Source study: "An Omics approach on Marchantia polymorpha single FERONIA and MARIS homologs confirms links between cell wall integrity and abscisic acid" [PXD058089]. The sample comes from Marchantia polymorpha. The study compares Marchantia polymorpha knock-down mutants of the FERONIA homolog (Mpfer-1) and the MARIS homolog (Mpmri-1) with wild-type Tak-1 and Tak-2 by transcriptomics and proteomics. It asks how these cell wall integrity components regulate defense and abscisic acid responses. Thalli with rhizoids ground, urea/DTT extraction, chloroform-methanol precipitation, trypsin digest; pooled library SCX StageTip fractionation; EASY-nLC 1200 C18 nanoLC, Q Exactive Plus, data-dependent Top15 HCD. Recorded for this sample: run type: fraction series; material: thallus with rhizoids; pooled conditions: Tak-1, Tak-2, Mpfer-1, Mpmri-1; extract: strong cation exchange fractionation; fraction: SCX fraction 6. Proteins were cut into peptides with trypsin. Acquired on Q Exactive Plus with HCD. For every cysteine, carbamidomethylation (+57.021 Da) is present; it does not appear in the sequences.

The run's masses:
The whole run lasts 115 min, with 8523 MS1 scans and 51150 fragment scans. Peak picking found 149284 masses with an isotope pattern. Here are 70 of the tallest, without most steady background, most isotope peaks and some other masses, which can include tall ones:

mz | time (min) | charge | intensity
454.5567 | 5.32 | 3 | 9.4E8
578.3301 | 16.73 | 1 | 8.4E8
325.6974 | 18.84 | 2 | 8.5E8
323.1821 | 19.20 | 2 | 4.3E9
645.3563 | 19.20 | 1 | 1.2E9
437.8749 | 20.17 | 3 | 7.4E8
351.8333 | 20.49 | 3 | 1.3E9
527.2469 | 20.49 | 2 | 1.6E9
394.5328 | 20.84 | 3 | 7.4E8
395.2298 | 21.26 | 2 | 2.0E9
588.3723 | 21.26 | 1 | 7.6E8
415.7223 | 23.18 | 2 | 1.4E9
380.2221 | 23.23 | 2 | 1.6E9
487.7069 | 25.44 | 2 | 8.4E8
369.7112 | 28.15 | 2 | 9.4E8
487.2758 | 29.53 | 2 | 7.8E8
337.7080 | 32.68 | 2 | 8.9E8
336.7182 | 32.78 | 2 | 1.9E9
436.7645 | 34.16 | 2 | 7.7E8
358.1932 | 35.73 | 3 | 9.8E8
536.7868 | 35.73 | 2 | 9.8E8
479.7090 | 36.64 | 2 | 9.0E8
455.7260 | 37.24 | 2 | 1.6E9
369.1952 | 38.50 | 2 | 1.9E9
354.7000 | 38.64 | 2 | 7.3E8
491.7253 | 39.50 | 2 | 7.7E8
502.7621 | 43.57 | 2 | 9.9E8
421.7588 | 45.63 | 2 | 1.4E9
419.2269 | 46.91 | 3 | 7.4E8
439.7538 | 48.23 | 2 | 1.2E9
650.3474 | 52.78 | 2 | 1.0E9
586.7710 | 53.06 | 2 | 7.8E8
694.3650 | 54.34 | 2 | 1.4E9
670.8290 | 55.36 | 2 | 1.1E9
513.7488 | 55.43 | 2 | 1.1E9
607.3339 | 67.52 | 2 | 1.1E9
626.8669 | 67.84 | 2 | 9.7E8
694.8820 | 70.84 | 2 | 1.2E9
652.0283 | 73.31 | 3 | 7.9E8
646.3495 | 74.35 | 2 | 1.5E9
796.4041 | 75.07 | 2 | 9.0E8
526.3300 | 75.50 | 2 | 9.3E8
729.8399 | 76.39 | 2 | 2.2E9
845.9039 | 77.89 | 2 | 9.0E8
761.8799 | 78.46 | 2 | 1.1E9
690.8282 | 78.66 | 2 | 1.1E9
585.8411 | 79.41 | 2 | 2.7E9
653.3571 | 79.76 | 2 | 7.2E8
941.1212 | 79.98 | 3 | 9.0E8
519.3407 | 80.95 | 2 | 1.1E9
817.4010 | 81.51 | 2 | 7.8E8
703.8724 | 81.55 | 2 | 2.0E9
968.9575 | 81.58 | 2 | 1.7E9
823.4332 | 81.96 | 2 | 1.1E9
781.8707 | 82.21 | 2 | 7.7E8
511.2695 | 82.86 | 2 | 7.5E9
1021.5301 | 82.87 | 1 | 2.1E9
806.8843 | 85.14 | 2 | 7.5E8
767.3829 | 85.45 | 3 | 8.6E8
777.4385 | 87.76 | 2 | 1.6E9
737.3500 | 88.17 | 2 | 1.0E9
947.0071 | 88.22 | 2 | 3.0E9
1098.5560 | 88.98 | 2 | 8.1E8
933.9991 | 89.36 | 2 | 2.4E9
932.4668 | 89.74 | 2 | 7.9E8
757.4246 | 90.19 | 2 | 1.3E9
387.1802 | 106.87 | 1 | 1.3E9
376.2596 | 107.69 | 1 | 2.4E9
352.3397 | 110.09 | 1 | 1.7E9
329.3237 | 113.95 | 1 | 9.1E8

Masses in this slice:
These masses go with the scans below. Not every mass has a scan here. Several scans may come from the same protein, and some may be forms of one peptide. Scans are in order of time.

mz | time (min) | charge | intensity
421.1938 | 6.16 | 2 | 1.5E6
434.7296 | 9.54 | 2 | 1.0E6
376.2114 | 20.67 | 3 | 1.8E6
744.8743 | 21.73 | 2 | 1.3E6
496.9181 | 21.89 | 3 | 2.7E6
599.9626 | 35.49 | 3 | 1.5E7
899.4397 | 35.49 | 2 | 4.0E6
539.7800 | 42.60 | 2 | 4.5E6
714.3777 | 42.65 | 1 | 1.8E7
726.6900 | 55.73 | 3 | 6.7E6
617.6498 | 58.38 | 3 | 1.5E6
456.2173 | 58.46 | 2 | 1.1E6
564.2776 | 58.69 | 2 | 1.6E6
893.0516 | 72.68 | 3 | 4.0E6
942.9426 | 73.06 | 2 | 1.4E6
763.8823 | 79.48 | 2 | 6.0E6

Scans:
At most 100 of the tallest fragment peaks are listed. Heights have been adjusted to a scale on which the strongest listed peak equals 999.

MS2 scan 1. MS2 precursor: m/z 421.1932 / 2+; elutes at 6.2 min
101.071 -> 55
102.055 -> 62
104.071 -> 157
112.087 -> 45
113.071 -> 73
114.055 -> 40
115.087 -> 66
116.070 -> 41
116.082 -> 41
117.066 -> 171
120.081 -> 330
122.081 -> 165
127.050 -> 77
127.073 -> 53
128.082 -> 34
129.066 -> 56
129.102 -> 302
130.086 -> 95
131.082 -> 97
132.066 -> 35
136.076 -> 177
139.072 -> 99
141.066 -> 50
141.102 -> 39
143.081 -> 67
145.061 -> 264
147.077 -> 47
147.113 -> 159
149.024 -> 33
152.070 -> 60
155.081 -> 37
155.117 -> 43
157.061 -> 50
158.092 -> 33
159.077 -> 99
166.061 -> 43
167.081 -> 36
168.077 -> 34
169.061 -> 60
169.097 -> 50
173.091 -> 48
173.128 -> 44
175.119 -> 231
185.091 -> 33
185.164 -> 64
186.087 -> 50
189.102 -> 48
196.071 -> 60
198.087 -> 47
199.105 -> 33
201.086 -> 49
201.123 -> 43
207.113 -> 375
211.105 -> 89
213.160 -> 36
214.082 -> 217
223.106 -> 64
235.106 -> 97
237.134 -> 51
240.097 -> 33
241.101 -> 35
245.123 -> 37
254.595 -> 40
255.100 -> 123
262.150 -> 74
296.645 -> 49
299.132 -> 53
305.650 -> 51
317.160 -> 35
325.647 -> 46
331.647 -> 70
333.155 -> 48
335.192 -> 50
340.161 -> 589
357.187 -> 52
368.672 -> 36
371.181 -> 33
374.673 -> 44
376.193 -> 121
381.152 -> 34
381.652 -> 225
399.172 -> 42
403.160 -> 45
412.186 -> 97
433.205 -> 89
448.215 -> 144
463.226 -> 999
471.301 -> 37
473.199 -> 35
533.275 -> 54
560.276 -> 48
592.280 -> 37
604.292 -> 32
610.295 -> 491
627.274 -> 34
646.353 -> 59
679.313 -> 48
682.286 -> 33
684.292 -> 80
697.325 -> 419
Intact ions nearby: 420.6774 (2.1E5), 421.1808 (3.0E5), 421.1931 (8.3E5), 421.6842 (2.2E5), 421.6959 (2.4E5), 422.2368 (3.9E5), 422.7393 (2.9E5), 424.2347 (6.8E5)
Candidate peptides:
#1 GSSFSNSR	fairly high
Source protein: Uncharacterized protein (MARPO_0012s0024, A0A2R6XJ02)
Interpreted peaks: 112.087: imm R-NH3, 117.066: a2, 120.081: imm F, 127.050: b2-H2O, 145.061: b2, 158.092: y1-NH3, 175.119: y1, 207.113: int(SF-CO), 214.082: b3-H2O, 235.106: int(SF), 245.123: y2-NH3, 262.150: y2, 296.645: y5-H2O(2+), 305.650: y5(2+), 340.161: y6-H2O(2+), 376.193: y3, 412.186: parent-H2O(2+), 463.226: y4, 592.280: y5-H2O, 610.295: y5, 679.313: y6-H2O, 697.325: y6

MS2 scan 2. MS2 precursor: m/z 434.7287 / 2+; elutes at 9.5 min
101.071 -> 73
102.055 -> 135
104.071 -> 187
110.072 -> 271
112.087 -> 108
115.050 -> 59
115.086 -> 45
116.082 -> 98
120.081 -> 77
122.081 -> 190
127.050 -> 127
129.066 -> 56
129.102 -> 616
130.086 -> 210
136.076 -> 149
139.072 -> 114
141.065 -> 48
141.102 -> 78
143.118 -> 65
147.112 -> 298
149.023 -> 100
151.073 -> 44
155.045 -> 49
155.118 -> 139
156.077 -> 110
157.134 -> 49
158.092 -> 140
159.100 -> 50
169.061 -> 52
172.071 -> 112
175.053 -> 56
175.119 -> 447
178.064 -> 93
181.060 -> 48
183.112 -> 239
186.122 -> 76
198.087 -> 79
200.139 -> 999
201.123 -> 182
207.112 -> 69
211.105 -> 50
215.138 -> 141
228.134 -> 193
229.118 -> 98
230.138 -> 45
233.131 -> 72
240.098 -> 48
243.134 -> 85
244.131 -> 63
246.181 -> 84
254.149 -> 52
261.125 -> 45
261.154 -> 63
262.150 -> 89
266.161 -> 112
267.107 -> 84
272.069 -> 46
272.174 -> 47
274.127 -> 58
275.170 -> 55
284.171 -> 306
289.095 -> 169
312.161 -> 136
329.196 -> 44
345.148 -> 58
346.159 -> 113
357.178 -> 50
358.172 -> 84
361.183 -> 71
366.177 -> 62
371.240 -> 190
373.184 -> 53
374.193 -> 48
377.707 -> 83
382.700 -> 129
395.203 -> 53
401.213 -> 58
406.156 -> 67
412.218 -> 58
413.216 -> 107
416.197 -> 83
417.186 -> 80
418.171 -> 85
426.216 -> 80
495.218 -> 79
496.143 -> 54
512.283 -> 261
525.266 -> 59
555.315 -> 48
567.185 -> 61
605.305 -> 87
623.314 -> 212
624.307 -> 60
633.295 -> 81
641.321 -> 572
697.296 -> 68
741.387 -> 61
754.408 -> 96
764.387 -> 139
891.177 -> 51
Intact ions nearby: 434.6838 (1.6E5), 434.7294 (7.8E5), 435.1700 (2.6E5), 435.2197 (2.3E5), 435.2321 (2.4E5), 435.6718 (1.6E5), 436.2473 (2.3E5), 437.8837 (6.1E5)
Candidate peptides:
#1 NLEVEHK	high
Source protein: Uncharacterized protein (MARPO_0012s0024, A0A2R6XJ02)
Interpreted peaks: 102.055: imm E, 110.072: imm H, 129.102: y1-H2O, 130.086: y1-NH3, 147.112: y1, 200.139: a2, 211.105: b2-NH3, 228.134: b2, 266.161: y2-H2O, 284.171: y2, 312.161: y5-H2O(2+), 357.178: b3, 366.177: int(VEH), 377.707: y6(2+), 395.203: y3-H2O, 413.216: y3, 426.216: parent-NH3(2+), 495.218: int(EVEH), 512.283: y4, 623.314: y5-H2O, 641.321: y5, 754.408: y6

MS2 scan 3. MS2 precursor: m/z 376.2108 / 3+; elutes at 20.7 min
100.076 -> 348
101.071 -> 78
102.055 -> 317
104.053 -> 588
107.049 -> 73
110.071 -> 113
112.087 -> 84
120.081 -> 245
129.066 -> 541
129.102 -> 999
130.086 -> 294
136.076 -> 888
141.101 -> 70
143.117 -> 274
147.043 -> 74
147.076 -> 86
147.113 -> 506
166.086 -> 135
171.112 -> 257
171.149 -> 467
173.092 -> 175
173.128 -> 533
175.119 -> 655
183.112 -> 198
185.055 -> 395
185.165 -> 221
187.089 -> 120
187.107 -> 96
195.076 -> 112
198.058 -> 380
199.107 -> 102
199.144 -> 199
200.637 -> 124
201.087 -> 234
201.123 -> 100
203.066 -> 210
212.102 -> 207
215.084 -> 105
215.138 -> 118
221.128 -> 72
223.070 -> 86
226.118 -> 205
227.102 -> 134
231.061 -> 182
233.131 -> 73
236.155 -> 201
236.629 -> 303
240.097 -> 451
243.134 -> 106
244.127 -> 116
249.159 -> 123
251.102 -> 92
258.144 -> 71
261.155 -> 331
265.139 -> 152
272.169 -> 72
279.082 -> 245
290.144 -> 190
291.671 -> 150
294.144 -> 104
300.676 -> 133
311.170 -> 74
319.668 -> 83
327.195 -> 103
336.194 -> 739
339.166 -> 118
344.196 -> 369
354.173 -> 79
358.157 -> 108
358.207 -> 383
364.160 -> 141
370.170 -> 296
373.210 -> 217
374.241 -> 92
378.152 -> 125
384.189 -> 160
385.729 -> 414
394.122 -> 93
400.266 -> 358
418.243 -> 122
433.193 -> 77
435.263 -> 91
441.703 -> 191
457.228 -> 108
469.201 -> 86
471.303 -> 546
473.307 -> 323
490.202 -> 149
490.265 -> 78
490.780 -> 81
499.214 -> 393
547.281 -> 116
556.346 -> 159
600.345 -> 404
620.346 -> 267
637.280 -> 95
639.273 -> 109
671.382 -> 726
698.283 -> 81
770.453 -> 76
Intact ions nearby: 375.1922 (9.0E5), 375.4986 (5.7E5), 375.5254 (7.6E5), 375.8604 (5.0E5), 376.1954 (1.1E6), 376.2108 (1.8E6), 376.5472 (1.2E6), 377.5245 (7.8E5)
Candidate peptides:
#1 EQVVAEAPKR	high
Source protein: Uncharacterized protein (MARPO_0012s0024, A0A2R6XJ02)
Interpreted peaks: 101.071: imm Q, 102.055: a1, 112.087: imm R-NH3, 175.119: y1, 200.637: y3(2+), 236.155: y4(2+), 240.097: b2-H2O, 291.671: y5-H2O(2+), 300.676: y5(2+), 336.194: y6(2+), 339.166: b3-H2O, 385.729: y7(2+), 400.266: y3, 435.263: y8(2+), 471.303: y4, 490.780: y9-NH3(2+), 600.345: y5, 671.382: y6, 770.453: y7

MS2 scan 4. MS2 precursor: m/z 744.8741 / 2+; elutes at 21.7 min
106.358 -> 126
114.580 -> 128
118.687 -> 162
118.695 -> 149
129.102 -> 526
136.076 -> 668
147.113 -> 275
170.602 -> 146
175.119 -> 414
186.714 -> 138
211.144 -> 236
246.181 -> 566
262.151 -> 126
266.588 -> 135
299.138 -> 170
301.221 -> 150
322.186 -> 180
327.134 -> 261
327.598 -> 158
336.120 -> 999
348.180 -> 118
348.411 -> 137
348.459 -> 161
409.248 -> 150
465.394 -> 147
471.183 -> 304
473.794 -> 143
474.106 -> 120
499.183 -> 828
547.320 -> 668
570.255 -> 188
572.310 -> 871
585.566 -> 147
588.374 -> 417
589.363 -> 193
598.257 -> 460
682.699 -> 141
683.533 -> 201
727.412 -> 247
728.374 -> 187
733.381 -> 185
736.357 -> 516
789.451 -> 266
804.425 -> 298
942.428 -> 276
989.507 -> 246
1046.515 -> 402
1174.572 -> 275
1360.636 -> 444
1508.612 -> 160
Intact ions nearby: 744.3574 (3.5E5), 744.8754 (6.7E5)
Candidate peptides:
#1 KGEQGGQAADTLASR	high
Source protein: Uncharacterized protein (MARPO_0012s0024, A0A2R6XJ02)
Interpreted peaks: 175.119: y1, 262.151: y2, 547.320: y5, 733.381: y7, 736.357: parent-NH3(2+), 804.425: y8, 942.428: b10, 989.507: y10, 1046.515: y11, 1174.572: y12, 1360.636: y14

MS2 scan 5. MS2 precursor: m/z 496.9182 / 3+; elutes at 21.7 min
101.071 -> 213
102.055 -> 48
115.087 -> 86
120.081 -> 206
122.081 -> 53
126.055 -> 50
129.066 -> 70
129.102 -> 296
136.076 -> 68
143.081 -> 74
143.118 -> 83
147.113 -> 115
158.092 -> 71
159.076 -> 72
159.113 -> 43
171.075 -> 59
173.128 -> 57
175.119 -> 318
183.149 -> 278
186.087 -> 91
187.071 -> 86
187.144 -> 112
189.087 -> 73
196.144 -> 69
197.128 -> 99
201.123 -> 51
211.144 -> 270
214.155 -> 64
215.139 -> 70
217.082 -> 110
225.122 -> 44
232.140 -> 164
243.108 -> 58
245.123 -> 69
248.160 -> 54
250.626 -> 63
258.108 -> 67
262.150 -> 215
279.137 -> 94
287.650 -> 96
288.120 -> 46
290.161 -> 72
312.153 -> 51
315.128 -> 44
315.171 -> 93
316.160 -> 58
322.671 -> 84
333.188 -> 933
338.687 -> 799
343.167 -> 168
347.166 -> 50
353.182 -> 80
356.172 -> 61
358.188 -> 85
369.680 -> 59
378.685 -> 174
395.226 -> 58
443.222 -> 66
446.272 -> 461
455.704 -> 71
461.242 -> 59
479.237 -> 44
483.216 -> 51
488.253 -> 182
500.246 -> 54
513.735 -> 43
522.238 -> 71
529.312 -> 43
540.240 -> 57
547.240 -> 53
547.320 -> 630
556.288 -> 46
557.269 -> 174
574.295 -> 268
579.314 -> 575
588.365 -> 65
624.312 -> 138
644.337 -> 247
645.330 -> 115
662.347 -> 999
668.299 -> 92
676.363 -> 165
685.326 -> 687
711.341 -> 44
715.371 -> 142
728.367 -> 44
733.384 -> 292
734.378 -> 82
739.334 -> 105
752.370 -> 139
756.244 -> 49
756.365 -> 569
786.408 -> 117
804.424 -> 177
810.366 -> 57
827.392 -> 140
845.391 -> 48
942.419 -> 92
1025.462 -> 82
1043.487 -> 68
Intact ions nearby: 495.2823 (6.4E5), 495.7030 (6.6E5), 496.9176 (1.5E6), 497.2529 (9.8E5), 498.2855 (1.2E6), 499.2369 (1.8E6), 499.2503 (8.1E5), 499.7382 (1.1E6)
The same neutral mass as scan 4, at another charge and at about the same time. The peaks in common include that scan's b10, y1, y2, y5, y7 and y8.
Candidate peptides:
#1 KGEQGGQAADTLASR	high
Source protein: Uncharacterized protein (MARPO_0012s0024, A0A2R6XJ02)
Interpreted peaks: 101.071: imm Q, 102.055: imm E, 115.087: int(AA-CO), 143.081: int(AA), 158.092: y1-NH3, 159.076: int(AS), 175.119: y1, 186.087: int(QG), 187.071: int(GE), 187.144: int(TL-CO), 189.087: int(DT-CO), 197.128: int(TL-H2O), 215.139: int(TL), 217.082: int(DT), 243.108: int(QGG), 245.123: y2-NH3, 250.626: b5(2+), 258.108: int(EQ), 262.150: y2, 279.137: b6(2+), 288.120: int(ADT), 315.128: int(GEQ), 316.160: y3-NH3, 322.671: y6-H2O(2+), 333.188: y3, 343.167: b7(2+), 358.188: y7-H2O(2+), 369.680: b8-H2O(2+), 378.685: b8(2+), 443.222: b4, 446.272: y4, 483.216: b5-NH3, 500.246: b5, 513.735: b11-NH3(2+), 522.238: b11(2+), 529.312: y5-H2O, 540.240: b6-NH3, 547.320: y5, 557.269: b6, 644.337: y6-H2O, 662.347: y6, 668.299: b7-NH3, 685.326: b7, 715.371: y7-H2O, 728.367: a8, 733.384: y7, 739.334: b8-NH3, 756.365: b8, 786.408: y8-H2O, 804.424: y8, 810.366: b9-NH3, 827.392: b9, 942.419: b10, 1025.462: b11-H2O, 1043.487: b11

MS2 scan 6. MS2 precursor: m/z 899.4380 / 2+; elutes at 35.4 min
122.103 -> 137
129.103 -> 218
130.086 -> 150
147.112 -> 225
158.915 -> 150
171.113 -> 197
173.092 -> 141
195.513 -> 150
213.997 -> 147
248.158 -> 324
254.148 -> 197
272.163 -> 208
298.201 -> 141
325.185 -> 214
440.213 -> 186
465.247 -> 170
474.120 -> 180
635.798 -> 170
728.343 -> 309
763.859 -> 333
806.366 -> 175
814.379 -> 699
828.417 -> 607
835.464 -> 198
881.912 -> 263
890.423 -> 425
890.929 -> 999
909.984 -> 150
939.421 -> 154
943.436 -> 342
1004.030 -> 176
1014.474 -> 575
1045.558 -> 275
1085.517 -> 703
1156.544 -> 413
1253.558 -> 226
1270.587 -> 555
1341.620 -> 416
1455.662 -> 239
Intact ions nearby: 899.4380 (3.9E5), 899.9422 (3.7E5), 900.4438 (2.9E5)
Candidate peptides:
#1 GLTANANAAADHEQSVTK	high
Source protein: Uncharacterized protein (MARPO_0012s0024, A0A2R6XJ02)
Interpreted peaks: 129.103: y1-H2O, 130.086: y1-NH3, 147.112: y1, 171.113: b2, 173.092: int(TA), 248.158: y2, 254.148: b3-H2O, 272.163: b3, 325.185: b4-H2O, 440.213: b5-NH3, 635.798: y12(2+), 728.343: y14(2+), 763.859: y15(2+), 814.379: y16(2+), 828.417: y7, 890.423: parent-H2O(2+), 890.929: parent-NH3(2+), 943.436: y8, 1014.474: y9, 1085.517: y10, 1156.544: y11, 1253.558: y12-NH3, 1270.587: y12, 1341.620: y13, 1455.662: y14

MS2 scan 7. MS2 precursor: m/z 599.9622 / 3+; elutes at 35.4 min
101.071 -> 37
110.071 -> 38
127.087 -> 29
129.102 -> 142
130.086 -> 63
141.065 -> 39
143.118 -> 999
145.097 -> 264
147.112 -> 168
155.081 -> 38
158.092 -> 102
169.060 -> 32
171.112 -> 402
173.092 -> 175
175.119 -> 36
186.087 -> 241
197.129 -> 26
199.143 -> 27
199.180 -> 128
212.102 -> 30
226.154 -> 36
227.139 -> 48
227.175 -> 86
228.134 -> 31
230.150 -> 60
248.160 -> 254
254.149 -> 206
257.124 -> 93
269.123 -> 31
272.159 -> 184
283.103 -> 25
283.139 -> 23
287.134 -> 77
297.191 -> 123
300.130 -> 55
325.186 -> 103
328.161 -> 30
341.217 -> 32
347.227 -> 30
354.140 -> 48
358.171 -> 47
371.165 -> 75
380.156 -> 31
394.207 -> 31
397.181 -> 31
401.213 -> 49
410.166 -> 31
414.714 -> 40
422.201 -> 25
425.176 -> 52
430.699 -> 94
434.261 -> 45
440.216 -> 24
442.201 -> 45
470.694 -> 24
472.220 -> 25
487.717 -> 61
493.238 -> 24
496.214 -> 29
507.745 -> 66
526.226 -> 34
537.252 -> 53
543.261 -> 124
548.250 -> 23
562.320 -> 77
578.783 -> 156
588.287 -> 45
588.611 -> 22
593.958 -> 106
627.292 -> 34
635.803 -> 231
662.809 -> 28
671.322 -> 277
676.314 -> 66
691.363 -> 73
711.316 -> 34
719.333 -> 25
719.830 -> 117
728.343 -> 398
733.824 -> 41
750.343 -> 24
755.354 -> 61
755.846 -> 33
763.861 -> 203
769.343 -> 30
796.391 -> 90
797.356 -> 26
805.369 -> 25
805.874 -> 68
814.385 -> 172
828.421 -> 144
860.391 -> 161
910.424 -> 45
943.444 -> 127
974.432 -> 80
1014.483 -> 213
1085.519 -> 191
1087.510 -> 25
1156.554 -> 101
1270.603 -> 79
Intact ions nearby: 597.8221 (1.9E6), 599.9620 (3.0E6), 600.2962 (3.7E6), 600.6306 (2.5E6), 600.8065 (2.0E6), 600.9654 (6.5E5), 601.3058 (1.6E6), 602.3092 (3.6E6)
The same neutral mass as scan 6, at another charge and at about the same time. Recurring here: scan 6's y9, y10, y11, y12, y12(2+), y14(2+), y15(2+) and y16(2+).
Candidate peptides:
#1 GLTANANAAADHEQSVTK	high
Source protein: Uncharacterized protein (MARPO_0012s0024, A0A2R6XJ02)
Interpreted peaks: 101.071: imm Q, 110.071: imm H, 129.102: y1-H2O, 130.086: y1-NH3, 143.118: a2, 145.097: int(TA-CO), 147.112: y1, 155.081: int(TA-H2O), 158.092: int(AN-CO), 171.112: b2, 173.092: int(TA), 186.087: int(AN), 230.150: y2-H2O, 248.160: y2, 254.149: b3-H2O, 257.124: int(ANA), 269.123: int(TAN-H2O), 272.159: b3, 287.134: int(TAN), 300.130: int(NAN), 325.186: b4-H2O, 328.161: int(ANAA), 347.227: y3, 358.171: int(TANA), 371.165: int(ANAN), 414.714: y7(2+), 434.261: y4, 440.216: b5-NH3, 507.745: y9(2+), 543.261: y10(2+), 562.320: y5, 578.783: y11(2+), 593.958: parent-H2O(3+), 627.292: y12-NH3(2+), 635.803: y12(2+), 662.809: y13-NH3(2+), 671.322: y13(2+), 691.363: y6, 719.333: y14-H2O(2+), 719.830: y14-NH3(2+), 728.343: y14(2+), 755.354: y15-NH3(2+), 763.861: y15(2+), 805.874: y16-NH3(2+), 814.385: y16(2+), 828.421: y7, 943.444: y8, 1014.483: y9, 1085.519: y10, 1156.554: y11, 1270.603: y12

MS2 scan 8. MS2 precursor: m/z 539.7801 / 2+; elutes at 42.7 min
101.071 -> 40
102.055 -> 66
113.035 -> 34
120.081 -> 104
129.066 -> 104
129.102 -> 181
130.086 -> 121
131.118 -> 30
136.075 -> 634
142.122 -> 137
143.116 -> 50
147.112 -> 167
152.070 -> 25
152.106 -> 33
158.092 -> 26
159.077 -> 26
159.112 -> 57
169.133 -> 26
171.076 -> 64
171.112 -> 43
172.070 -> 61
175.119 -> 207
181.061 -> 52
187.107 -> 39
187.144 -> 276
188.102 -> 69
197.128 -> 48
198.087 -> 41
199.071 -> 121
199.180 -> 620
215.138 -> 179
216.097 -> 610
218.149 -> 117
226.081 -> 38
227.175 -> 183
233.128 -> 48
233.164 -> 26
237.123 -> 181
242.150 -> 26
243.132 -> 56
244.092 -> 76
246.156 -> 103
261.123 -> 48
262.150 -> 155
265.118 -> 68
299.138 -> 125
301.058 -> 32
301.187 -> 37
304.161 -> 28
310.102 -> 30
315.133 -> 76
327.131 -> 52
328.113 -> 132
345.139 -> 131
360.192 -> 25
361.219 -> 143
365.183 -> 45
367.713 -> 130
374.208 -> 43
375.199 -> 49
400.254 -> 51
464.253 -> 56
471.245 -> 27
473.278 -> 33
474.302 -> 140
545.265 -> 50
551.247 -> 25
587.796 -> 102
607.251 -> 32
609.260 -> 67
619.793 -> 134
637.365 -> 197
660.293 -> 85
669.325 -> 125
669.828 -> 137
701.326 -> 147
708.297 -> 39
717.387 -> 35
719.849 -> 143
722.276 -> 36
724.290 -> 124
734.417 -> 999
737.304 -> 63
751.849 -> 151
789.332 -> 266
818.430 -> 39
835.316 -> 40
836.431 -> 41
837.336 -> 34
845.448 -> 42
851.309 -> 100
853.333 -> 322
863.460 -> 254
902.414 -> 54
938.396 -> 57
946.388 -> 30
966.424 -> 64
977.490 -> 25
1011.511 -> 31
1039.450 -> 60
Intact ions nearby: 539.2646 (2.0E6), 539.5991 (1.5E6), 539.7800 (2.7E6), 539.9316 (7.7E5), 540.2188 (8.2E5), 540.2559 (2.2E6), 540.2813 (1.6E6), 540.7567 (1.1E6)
Candidate peptides:
#1 TNEPYLVSR	high
Source protein: Uncharacterized protein (MARPO_0012s0024, A0A2R6XJ02)
Interpreted peaks: 102.055: imm E, 136.075: imm Y, 158.092: y1-NH3, 175.119: y1, 188.102: a2, 198.087: b2-H2O, 199.071: b2-NH3, 216.097: b2, 262.150: y2, 327.131: b3-H2O, 328.113: b3-NH3, 345.139: b3, 361.219: y3, 367.713: y6(2+), 374.208: int(PYL), 473.278: int(PYLV), 474.302: y4, 637.365: y5, 717.387: y6-NH3, 734.417: y6, 845.448: y7-H2O, 863.460: y7

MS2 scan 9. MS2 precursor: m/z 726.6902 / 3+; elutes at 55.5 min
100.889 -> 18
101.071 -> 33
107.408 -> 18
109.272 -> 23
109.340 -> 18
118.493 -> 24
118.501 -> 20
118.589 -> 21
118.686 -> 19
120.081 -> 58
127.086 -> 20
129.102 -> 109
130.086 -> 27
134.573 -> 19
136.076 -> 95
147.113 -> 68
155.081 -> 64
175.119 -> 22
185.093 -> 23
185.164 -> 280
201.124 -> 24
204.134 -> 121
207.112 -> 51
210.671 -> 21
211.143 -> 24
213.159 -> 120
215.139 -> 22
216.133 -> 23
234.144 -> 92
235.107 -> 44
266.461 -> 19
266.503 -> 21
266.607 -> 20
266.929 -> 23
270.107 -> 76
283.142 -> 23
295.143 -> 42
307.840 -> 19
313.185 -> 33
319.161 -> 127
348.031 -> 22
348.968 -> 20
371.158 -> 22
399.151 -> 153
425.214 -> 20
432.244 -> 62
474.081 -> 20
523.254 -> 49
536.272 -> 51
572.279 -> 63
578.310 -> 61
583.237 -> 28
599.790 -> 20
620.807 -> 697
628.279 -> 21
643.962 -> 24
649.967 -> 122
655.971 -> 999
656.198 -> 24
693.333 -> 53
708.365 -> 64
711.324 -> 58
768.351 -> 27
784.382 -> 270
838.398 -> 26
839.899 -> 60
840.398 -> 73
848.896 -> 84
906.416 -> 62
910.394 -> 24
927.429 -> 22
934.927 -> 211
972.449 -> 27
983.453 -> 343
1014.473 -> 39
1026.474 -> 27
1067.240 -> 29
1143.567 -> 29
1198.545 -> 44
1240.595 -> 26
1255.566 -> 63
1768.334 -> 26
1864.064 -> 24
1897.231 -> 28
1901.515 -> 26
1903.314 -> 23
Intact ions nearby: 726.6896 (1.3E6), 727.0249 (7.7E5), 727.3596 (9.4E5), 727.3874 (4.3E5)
Candidate peptides:
#1 VIPGDEPSKGPSSSFDSSGLSK	high
Source protein: Uncharacterized protein (MARPO_0012s0024, A0A2R6XJ02)
Interpreted peaks: 120.081: imm F, 129.102: y1-H2O, 130.086: y1-NH3, 147.113: y1, 185.164: a2, 213.159: b2, 216.133: y2-H2O, 234.144: y2, 270.107: int(PGD), 313.185: int(PSK), 399.151: int(PGDE), 578.310: y6, 583.237: int(PGDEPS), 599.790: y12(2+), 628.279: y13(2+), 655.971: y20(3+), 693.333: y7, 708.365: b7, 784.382: y16(2+), 839.899: y17-H2O(2+), 840.398: y8, 848.896: y17(2+), 906.416: y18(2+), 910.394: y9-NH3, 927.429: y9, 934.927: y19(2+), 983.453: y20(2+), 1014.473: y10, 1198.545: y12, 1255.566: y13

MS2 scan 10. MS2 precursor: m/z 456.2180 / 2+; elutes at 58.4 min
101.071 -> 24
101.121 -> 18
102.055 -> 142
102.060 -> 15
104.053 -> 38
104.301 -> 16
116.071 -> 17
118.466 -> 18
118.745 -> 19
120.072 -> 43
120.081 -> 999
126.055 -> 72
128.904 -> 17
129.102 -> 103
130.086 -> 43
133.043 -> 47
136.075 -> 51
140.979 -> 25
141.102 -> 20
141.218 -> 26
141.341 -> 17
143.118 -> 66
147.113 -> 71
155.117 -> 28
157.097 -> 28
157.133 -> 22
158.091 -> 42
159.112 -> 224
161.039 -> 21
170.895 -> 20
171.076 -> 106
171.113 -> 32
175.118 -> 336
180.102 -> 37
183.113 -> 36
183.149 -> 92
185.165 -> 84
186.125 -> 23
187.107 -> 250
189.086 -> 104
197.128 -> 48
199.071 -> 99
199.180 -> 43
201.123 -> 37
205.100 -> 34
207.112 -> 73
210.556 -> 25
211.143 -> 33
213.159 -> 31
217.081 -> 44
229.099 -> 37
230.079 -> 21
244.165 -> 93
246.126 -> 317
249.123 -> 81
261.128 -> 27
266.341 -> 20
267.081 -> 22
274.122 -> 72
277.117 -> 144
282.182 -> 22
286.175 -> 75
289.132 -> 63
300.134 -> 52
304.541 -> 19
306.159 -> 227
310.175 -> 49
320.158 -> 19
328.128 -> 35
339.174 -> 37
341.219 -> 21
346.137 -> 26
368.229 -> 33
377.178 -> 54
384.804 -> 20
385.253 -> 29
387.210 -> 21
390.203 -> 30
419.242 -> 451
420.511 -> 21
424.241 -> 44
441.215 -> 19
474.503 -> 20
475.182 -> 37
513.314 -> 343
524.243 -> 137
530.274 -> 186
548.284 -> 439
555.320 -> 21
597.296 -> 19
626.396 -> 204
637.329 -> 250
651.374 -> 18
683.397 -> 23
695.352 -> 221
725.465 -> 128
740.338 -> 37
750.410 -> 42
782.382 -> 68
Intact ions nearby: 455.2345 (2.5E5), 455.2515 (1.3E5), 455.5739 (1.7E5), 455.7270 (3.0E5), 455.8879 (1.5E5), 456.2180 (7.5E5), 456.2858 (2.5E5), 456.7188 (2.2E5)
Candidate peptides:
#1 ESFELMR	high
Source protein: Uncharacterized protein (MARPO_0012s0024, A0A2R6XJ02)
Interpreted peaks: 102.055: a1, 104.053: imm M, 120.081: imm F, 158.091: y1-NH3, 175.118: y1, 189.086: a2, 199.071: b2-H2O, 217.081: b2, 249.123: int(FE-CO), 277.117: int(FE), 289.132: y2-NH3, 306.159: y2, 339.174: y5-H2O(2+), 346.137: b3-H2O, 390.203: int(FEL), 419.242: y3, 475.182: b4-H2O, 530.274: y4-H2O, 548.284: y4, 695.352: y5, 782.382: y6

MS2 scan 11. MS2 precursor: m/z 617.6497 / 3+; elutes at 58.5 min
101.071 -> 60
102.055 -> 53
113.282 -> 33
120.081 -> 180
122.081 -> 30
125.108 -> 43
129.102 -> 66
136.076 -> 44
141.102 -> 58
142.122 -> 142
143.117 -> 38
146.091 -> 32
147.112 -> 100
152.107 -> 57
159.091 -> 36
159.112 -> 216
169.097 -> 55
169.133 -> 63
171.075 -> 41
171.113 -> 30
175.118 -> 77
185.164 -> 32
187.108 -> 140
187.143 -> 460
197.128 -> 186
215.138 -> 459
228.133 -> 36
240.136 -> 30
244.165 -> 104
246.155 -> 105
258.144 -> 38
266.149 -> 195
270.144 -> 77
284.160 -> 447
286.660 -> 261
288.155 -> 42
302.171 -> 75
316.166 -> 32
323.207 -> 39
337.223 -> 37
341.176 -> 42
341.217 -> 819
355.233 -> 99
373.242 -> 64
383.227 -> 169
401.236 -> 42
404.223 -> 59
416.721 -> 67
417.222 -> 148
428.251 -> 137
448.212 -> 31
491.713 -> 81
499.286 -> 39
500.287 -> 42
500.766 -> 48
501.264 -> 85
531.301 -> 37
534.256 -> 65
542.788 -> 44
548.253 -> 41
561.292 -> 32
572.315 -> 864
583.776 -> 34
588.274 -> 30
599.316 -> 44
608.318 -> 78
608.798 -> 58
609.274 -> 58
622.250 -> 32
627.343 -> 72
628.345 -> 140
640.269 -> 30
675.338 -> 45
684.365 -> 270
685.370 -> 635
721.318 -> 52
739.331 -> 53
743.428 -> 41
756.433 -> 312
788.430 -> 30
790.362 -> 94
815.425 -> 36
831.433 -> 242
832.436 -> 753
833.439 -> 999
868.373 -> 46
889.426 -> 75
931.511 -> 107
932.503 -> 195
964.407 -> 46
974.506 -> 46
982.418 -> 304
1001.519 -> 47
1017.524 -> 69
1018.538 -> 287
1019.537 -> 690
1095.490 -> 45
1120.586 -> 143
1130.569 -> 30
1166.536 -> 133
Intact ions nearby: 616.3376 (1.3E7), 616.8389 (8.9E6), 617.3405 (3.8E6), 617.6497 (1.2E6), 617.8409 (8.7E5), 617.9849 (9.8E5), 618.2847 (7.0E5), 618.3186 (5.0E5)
Candidate peptides:
#1 GAHTADSVEGGIAIPAASAR	high
Source protein: Uncharacterized protein (MARPO_0012s0024, A0A2R6XJ02)
Interpreted peaks: 101.071: a2, 102.055: imm E, 175.118: y1, 246.155: y2, 286.660: y6(2+), 404.223: y4, 491.713: b11(2+), 548.253: b12(2+), 572.315: y6, 583.776: b13(2+), 622.250: b7-H2O, 640.269: b7, 721.318: b8-H2O, 739.331: b8, 756.433: y8, 868.373: b9, 964.407: b11-H2O, 982.418: b11, 1095.490: b12, 1166.536: b13
Likely also present: LTSVFGGAASPPK (2+), giving 147.112: y1, 215.138: b2, 244.165: y2, 302.171: b3, 341.217: y3, 401.236: b4, 428.251: y4, 499.286: y5, 627.343: y7, 684.365: y8, 831.433: y9

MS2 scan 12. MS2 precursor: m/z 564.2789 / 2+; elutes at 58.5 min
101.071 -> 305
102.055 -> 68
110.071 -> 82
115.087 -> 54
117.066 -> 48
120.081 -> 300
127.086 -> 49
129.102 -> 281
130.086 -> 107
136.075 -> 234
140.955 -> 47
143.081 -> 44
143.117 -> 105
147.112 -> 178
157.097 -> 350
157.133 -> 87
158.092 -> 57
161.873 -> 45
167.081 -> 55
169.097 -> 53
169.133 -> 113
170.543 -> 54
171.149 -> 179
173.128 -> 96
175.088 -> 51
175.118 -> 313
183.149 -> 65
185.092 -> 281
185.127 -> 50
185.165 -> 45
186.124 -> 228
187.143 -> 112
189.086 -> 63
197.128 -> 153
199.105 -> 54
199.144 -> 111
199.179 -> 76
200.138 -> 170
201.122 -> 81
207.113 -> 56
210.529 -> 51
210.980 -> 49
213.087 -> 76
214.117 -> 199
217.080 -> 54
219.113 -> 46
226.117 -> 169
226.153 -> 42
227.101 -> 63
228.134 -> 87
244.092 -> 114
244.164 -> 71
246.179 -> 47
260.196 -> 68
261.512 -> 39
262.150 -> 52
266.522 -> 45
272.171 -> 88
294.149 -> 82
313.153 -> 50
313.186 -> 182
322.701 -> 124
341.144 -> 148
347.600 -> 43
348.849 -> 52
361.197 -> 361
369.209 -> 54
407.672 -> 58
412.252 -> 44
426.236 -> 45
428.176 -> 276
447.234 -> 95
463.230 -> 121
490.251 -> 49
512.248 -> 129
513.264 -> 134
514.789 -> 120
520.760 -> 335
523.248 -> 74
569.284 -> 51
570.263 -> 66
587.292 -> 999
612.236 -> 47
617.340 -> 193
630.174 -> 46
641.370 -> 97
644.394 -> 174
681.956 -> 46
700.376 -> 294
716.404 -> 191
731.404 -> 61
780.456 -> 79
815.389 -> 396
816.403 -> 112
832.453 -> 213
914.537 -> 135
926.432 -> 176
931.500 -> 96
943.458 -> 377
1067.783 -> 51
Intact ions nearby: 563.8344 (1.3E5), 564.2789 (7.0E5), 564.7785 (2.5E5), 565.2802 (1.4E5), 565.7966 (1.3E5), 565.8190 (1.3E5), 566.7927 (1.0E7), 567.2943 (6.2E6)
Candidate peptides:
#1 SPQDIPEWR	high
Source protein: Uncharacterized protein (MARPO_0012s0024, A0A2R6XJ02)
Interpreted peaks: 101.071: imm Q, 102.055: imm E, 157.097: a2, 158.092: y1-NH3, 167.081: b2-H2O, 175.118: y1, 185.092: b2, 294.149: y4(2+), 313.153: b3, 341.144: int(PQD), 361.197: y2, 428.176: b4, 463.230: y7-H2O(2+), 512.248: y8-NH3(2+), 520.760: y8(2+), 523.248: b5-H2O, 569.284: y4-H2O, 570.263: y4-NH3, 587.292: y4, 700.376: y5, 926.432: y7-NH3, 943.458: y7
Likely also present: NVVVVGLGASGR (2+), giving 214.117: b2, 313.186: b3, 412.252: b4, 716.404: y8, 914.537: y10

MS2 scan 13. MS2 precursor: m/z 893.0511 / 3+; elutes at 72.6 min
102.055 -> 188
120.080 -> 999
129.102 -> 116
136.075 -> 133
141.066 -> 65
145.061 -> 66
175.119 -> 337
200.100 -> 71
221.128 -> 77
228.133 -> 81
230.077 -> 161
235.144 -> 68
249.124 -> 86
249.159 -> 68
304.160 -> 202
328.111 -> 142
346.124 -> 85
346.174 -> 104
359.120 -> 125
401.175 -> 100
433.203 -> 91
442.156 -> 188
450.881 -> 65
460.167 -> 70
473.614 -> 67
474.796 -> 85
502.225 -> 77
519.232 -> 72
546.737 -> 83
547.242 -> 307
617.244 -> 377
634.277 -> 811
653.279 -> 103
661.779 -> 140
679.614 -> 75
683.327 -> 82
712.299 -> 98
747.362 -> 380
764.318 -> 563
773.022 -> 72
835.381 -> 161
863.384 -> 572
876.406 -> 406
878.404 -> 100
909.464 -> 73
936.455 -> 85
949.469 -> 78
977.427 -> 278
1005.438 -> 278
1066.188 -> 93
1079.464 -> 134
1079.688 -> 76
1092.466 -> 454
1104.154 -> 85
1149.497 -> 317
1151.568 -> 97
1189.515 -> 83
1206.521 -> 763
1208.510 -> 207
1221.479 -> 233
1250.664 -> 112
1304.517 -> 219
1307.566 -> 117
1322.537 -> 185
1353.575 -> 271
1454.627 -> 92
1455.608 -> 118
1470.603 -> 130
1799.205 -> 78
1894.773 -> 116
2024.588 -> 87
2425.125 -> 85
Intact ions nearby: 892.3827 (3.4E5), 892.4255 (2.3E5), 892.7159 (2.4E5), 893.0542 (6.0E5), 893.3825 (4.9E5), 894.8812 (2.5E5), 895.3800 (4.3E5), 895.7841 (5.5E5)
Candidate peptides:
#1 REDTDFVNDETFGGSEEISNEER picked at isotope +2	high
Source protein: Uncharacterized protein (MARPO_0012s0024, A0A2R6XJ02)
Interpreted peaks: 102.055: imm E, 120.080: imm F, 145.061: int(GS), 175.119: y1, 221.128: int(TF-CO), 230.077: int(ND), 249.124: int(TF), 304.160: y2, 328.111: int(EDT-H2O), 346.124: int(EDT), 359.120: int(NDE), 401.175: b3, 433.203: y3, 460.167: int(NDET), 502.225: b4, 546.737: b9(2+), 547.242: y4, 617.244: b5, 634.277: y5, 661.779: b11(2+), 747.362: y6, 764.318: b6, 863.384: b7, 876.406: y7, 977.427: b8, 1005.438: y8, 1092.466: b9, 1149.497: y10, 1189.515: y11-NH3, 1206.521: y11, 1221.479: b10, 1304.517: b11-H2O, 1322.537: b11, 1353.575: y12, 1454.627: y13, 1894.773: y17-NH3

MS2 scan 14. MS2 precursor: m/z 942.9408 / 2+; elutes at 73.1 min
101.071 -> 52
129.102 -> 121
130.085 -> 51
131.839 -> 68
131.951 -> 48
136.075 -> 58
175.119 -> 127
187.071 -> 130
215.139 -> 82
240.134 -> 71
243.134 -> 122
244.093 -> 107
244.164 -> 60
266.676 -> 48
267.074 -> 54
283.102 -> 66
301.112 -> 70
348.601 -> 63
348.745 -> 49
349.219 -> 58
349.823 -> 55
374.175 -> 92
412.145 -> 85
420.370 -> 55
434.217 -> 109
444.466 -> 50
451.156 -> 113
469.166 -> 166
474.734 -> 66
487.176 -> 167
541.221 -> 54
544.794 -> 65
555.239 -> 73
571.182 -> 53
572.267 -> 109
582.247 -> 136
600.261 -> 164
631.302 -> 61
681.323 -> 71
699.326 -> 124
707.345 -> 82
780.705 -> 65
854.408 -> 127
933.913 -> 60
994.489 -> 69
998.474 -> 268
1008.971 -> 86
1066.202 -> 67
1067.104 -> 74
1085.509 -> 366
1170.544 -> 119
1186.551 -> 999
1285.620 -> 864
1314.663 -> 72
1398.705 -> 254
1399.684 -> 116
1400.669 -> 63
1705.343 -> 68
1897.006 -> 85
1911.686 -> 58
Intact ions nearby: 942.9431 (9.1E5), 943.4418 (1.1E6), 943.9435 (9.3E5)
Candidate peptides:
#1 GGGEGEIVTSGSFSSVQMR	high
Source protein: Uncharacterized protein (MARPO_0012s0024, A0A2R6XJ02)
Interpreted peaks: 101.071: imm Q, 175.119: y1, 187.071: int(GE), 215.139: int(EI-CO), 243.134: int(EI), 244.093: int(GGE), 283.102: b4-H2O, 301.112: b4, 434.217: y3, 469.166: b6-H2O, 487.176: b6, 572.267: a7, 582.247: b7-H2O, 600.261: b7, 681.323: b8-H2O, 699.326: b8, 707.345: y6, 854.408: y7, 998.474: y9, 1085.509: y10, 1186.551: y11, 1285.620: y12, 1398.705: y13

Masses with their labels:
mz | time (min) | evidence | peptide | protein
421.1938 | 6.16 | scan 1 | GSSFSNSR | Uncharacterized protein (A0A2R6XJ02)
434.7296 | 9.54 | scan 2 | NLEVEHK | Uncharacterized protein (A0A2R6XJ02)
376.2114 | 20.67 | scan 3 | EQVVAEAPKR | Uncharacterized protein (A0A2R6XJ02)
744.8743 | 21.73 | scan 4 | KGEQGGQAADTLASR | Uncharacterized protein (A0A2R6XJ02)
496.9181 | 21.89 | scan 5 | KGEQGGQAADTLASR | Uncharacterized protein (A0A2R6XJ02)
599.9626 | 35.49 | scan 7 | GLTANANAAADHEQSVTK | Uncharacterized protein (A0A2R6XJ02)
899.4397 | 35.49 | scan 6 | GLTANANAAADHEQSVTK | Uncharacterized protein (A0A2R6XJ02)
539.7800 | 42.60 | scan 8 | TNEPYLVSR | Uncharacterized protein (A0A2R6XJ02)
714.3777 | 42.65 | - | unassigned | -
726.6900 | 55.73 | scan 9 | VIPGDEPSKGPSSSFDSSGLSK | Uncharacterized protein (A0A2R6XJ02)
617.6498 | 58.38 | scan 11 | GAHTADSVEGGIAIPAASAR | Uncharacterized protein (A0A2R6XJ02)
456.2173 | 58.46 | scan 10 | ESFELMR | Uncharacterized protein (A0A2R6XJ02)
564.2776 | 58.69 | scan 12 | SPQDIPEWR | Uncharacterized protein (A0A2R6XJ02)
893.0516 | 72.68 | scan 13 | REDTDFVNDETFGGSEEISNEER picked at isotope +2 | Uncharacterized protein (A0A2R6XJ02)
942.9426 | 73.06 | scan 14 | GGGEGEIVTSGSFSSVQMR | Uncharacterized protein (A0A2R6XJ02)
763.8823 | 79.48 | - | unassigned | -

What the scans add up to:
- Scans 1, 2, 3, 4, 5, 6, 7, 8, 9, 10, 11, 12, 13 and 14: 12 peptides of Uncharacterized protein (MARPO_0012s0024, A0A2R6XJ02). These scans cover residues 59-78, 93-101, 272-280, 291-313, 322-328, 664-673, 701-718, 730-736, 811-825, 1080-1098, 1112-1133 and 1251-1258 of its 1561 residues.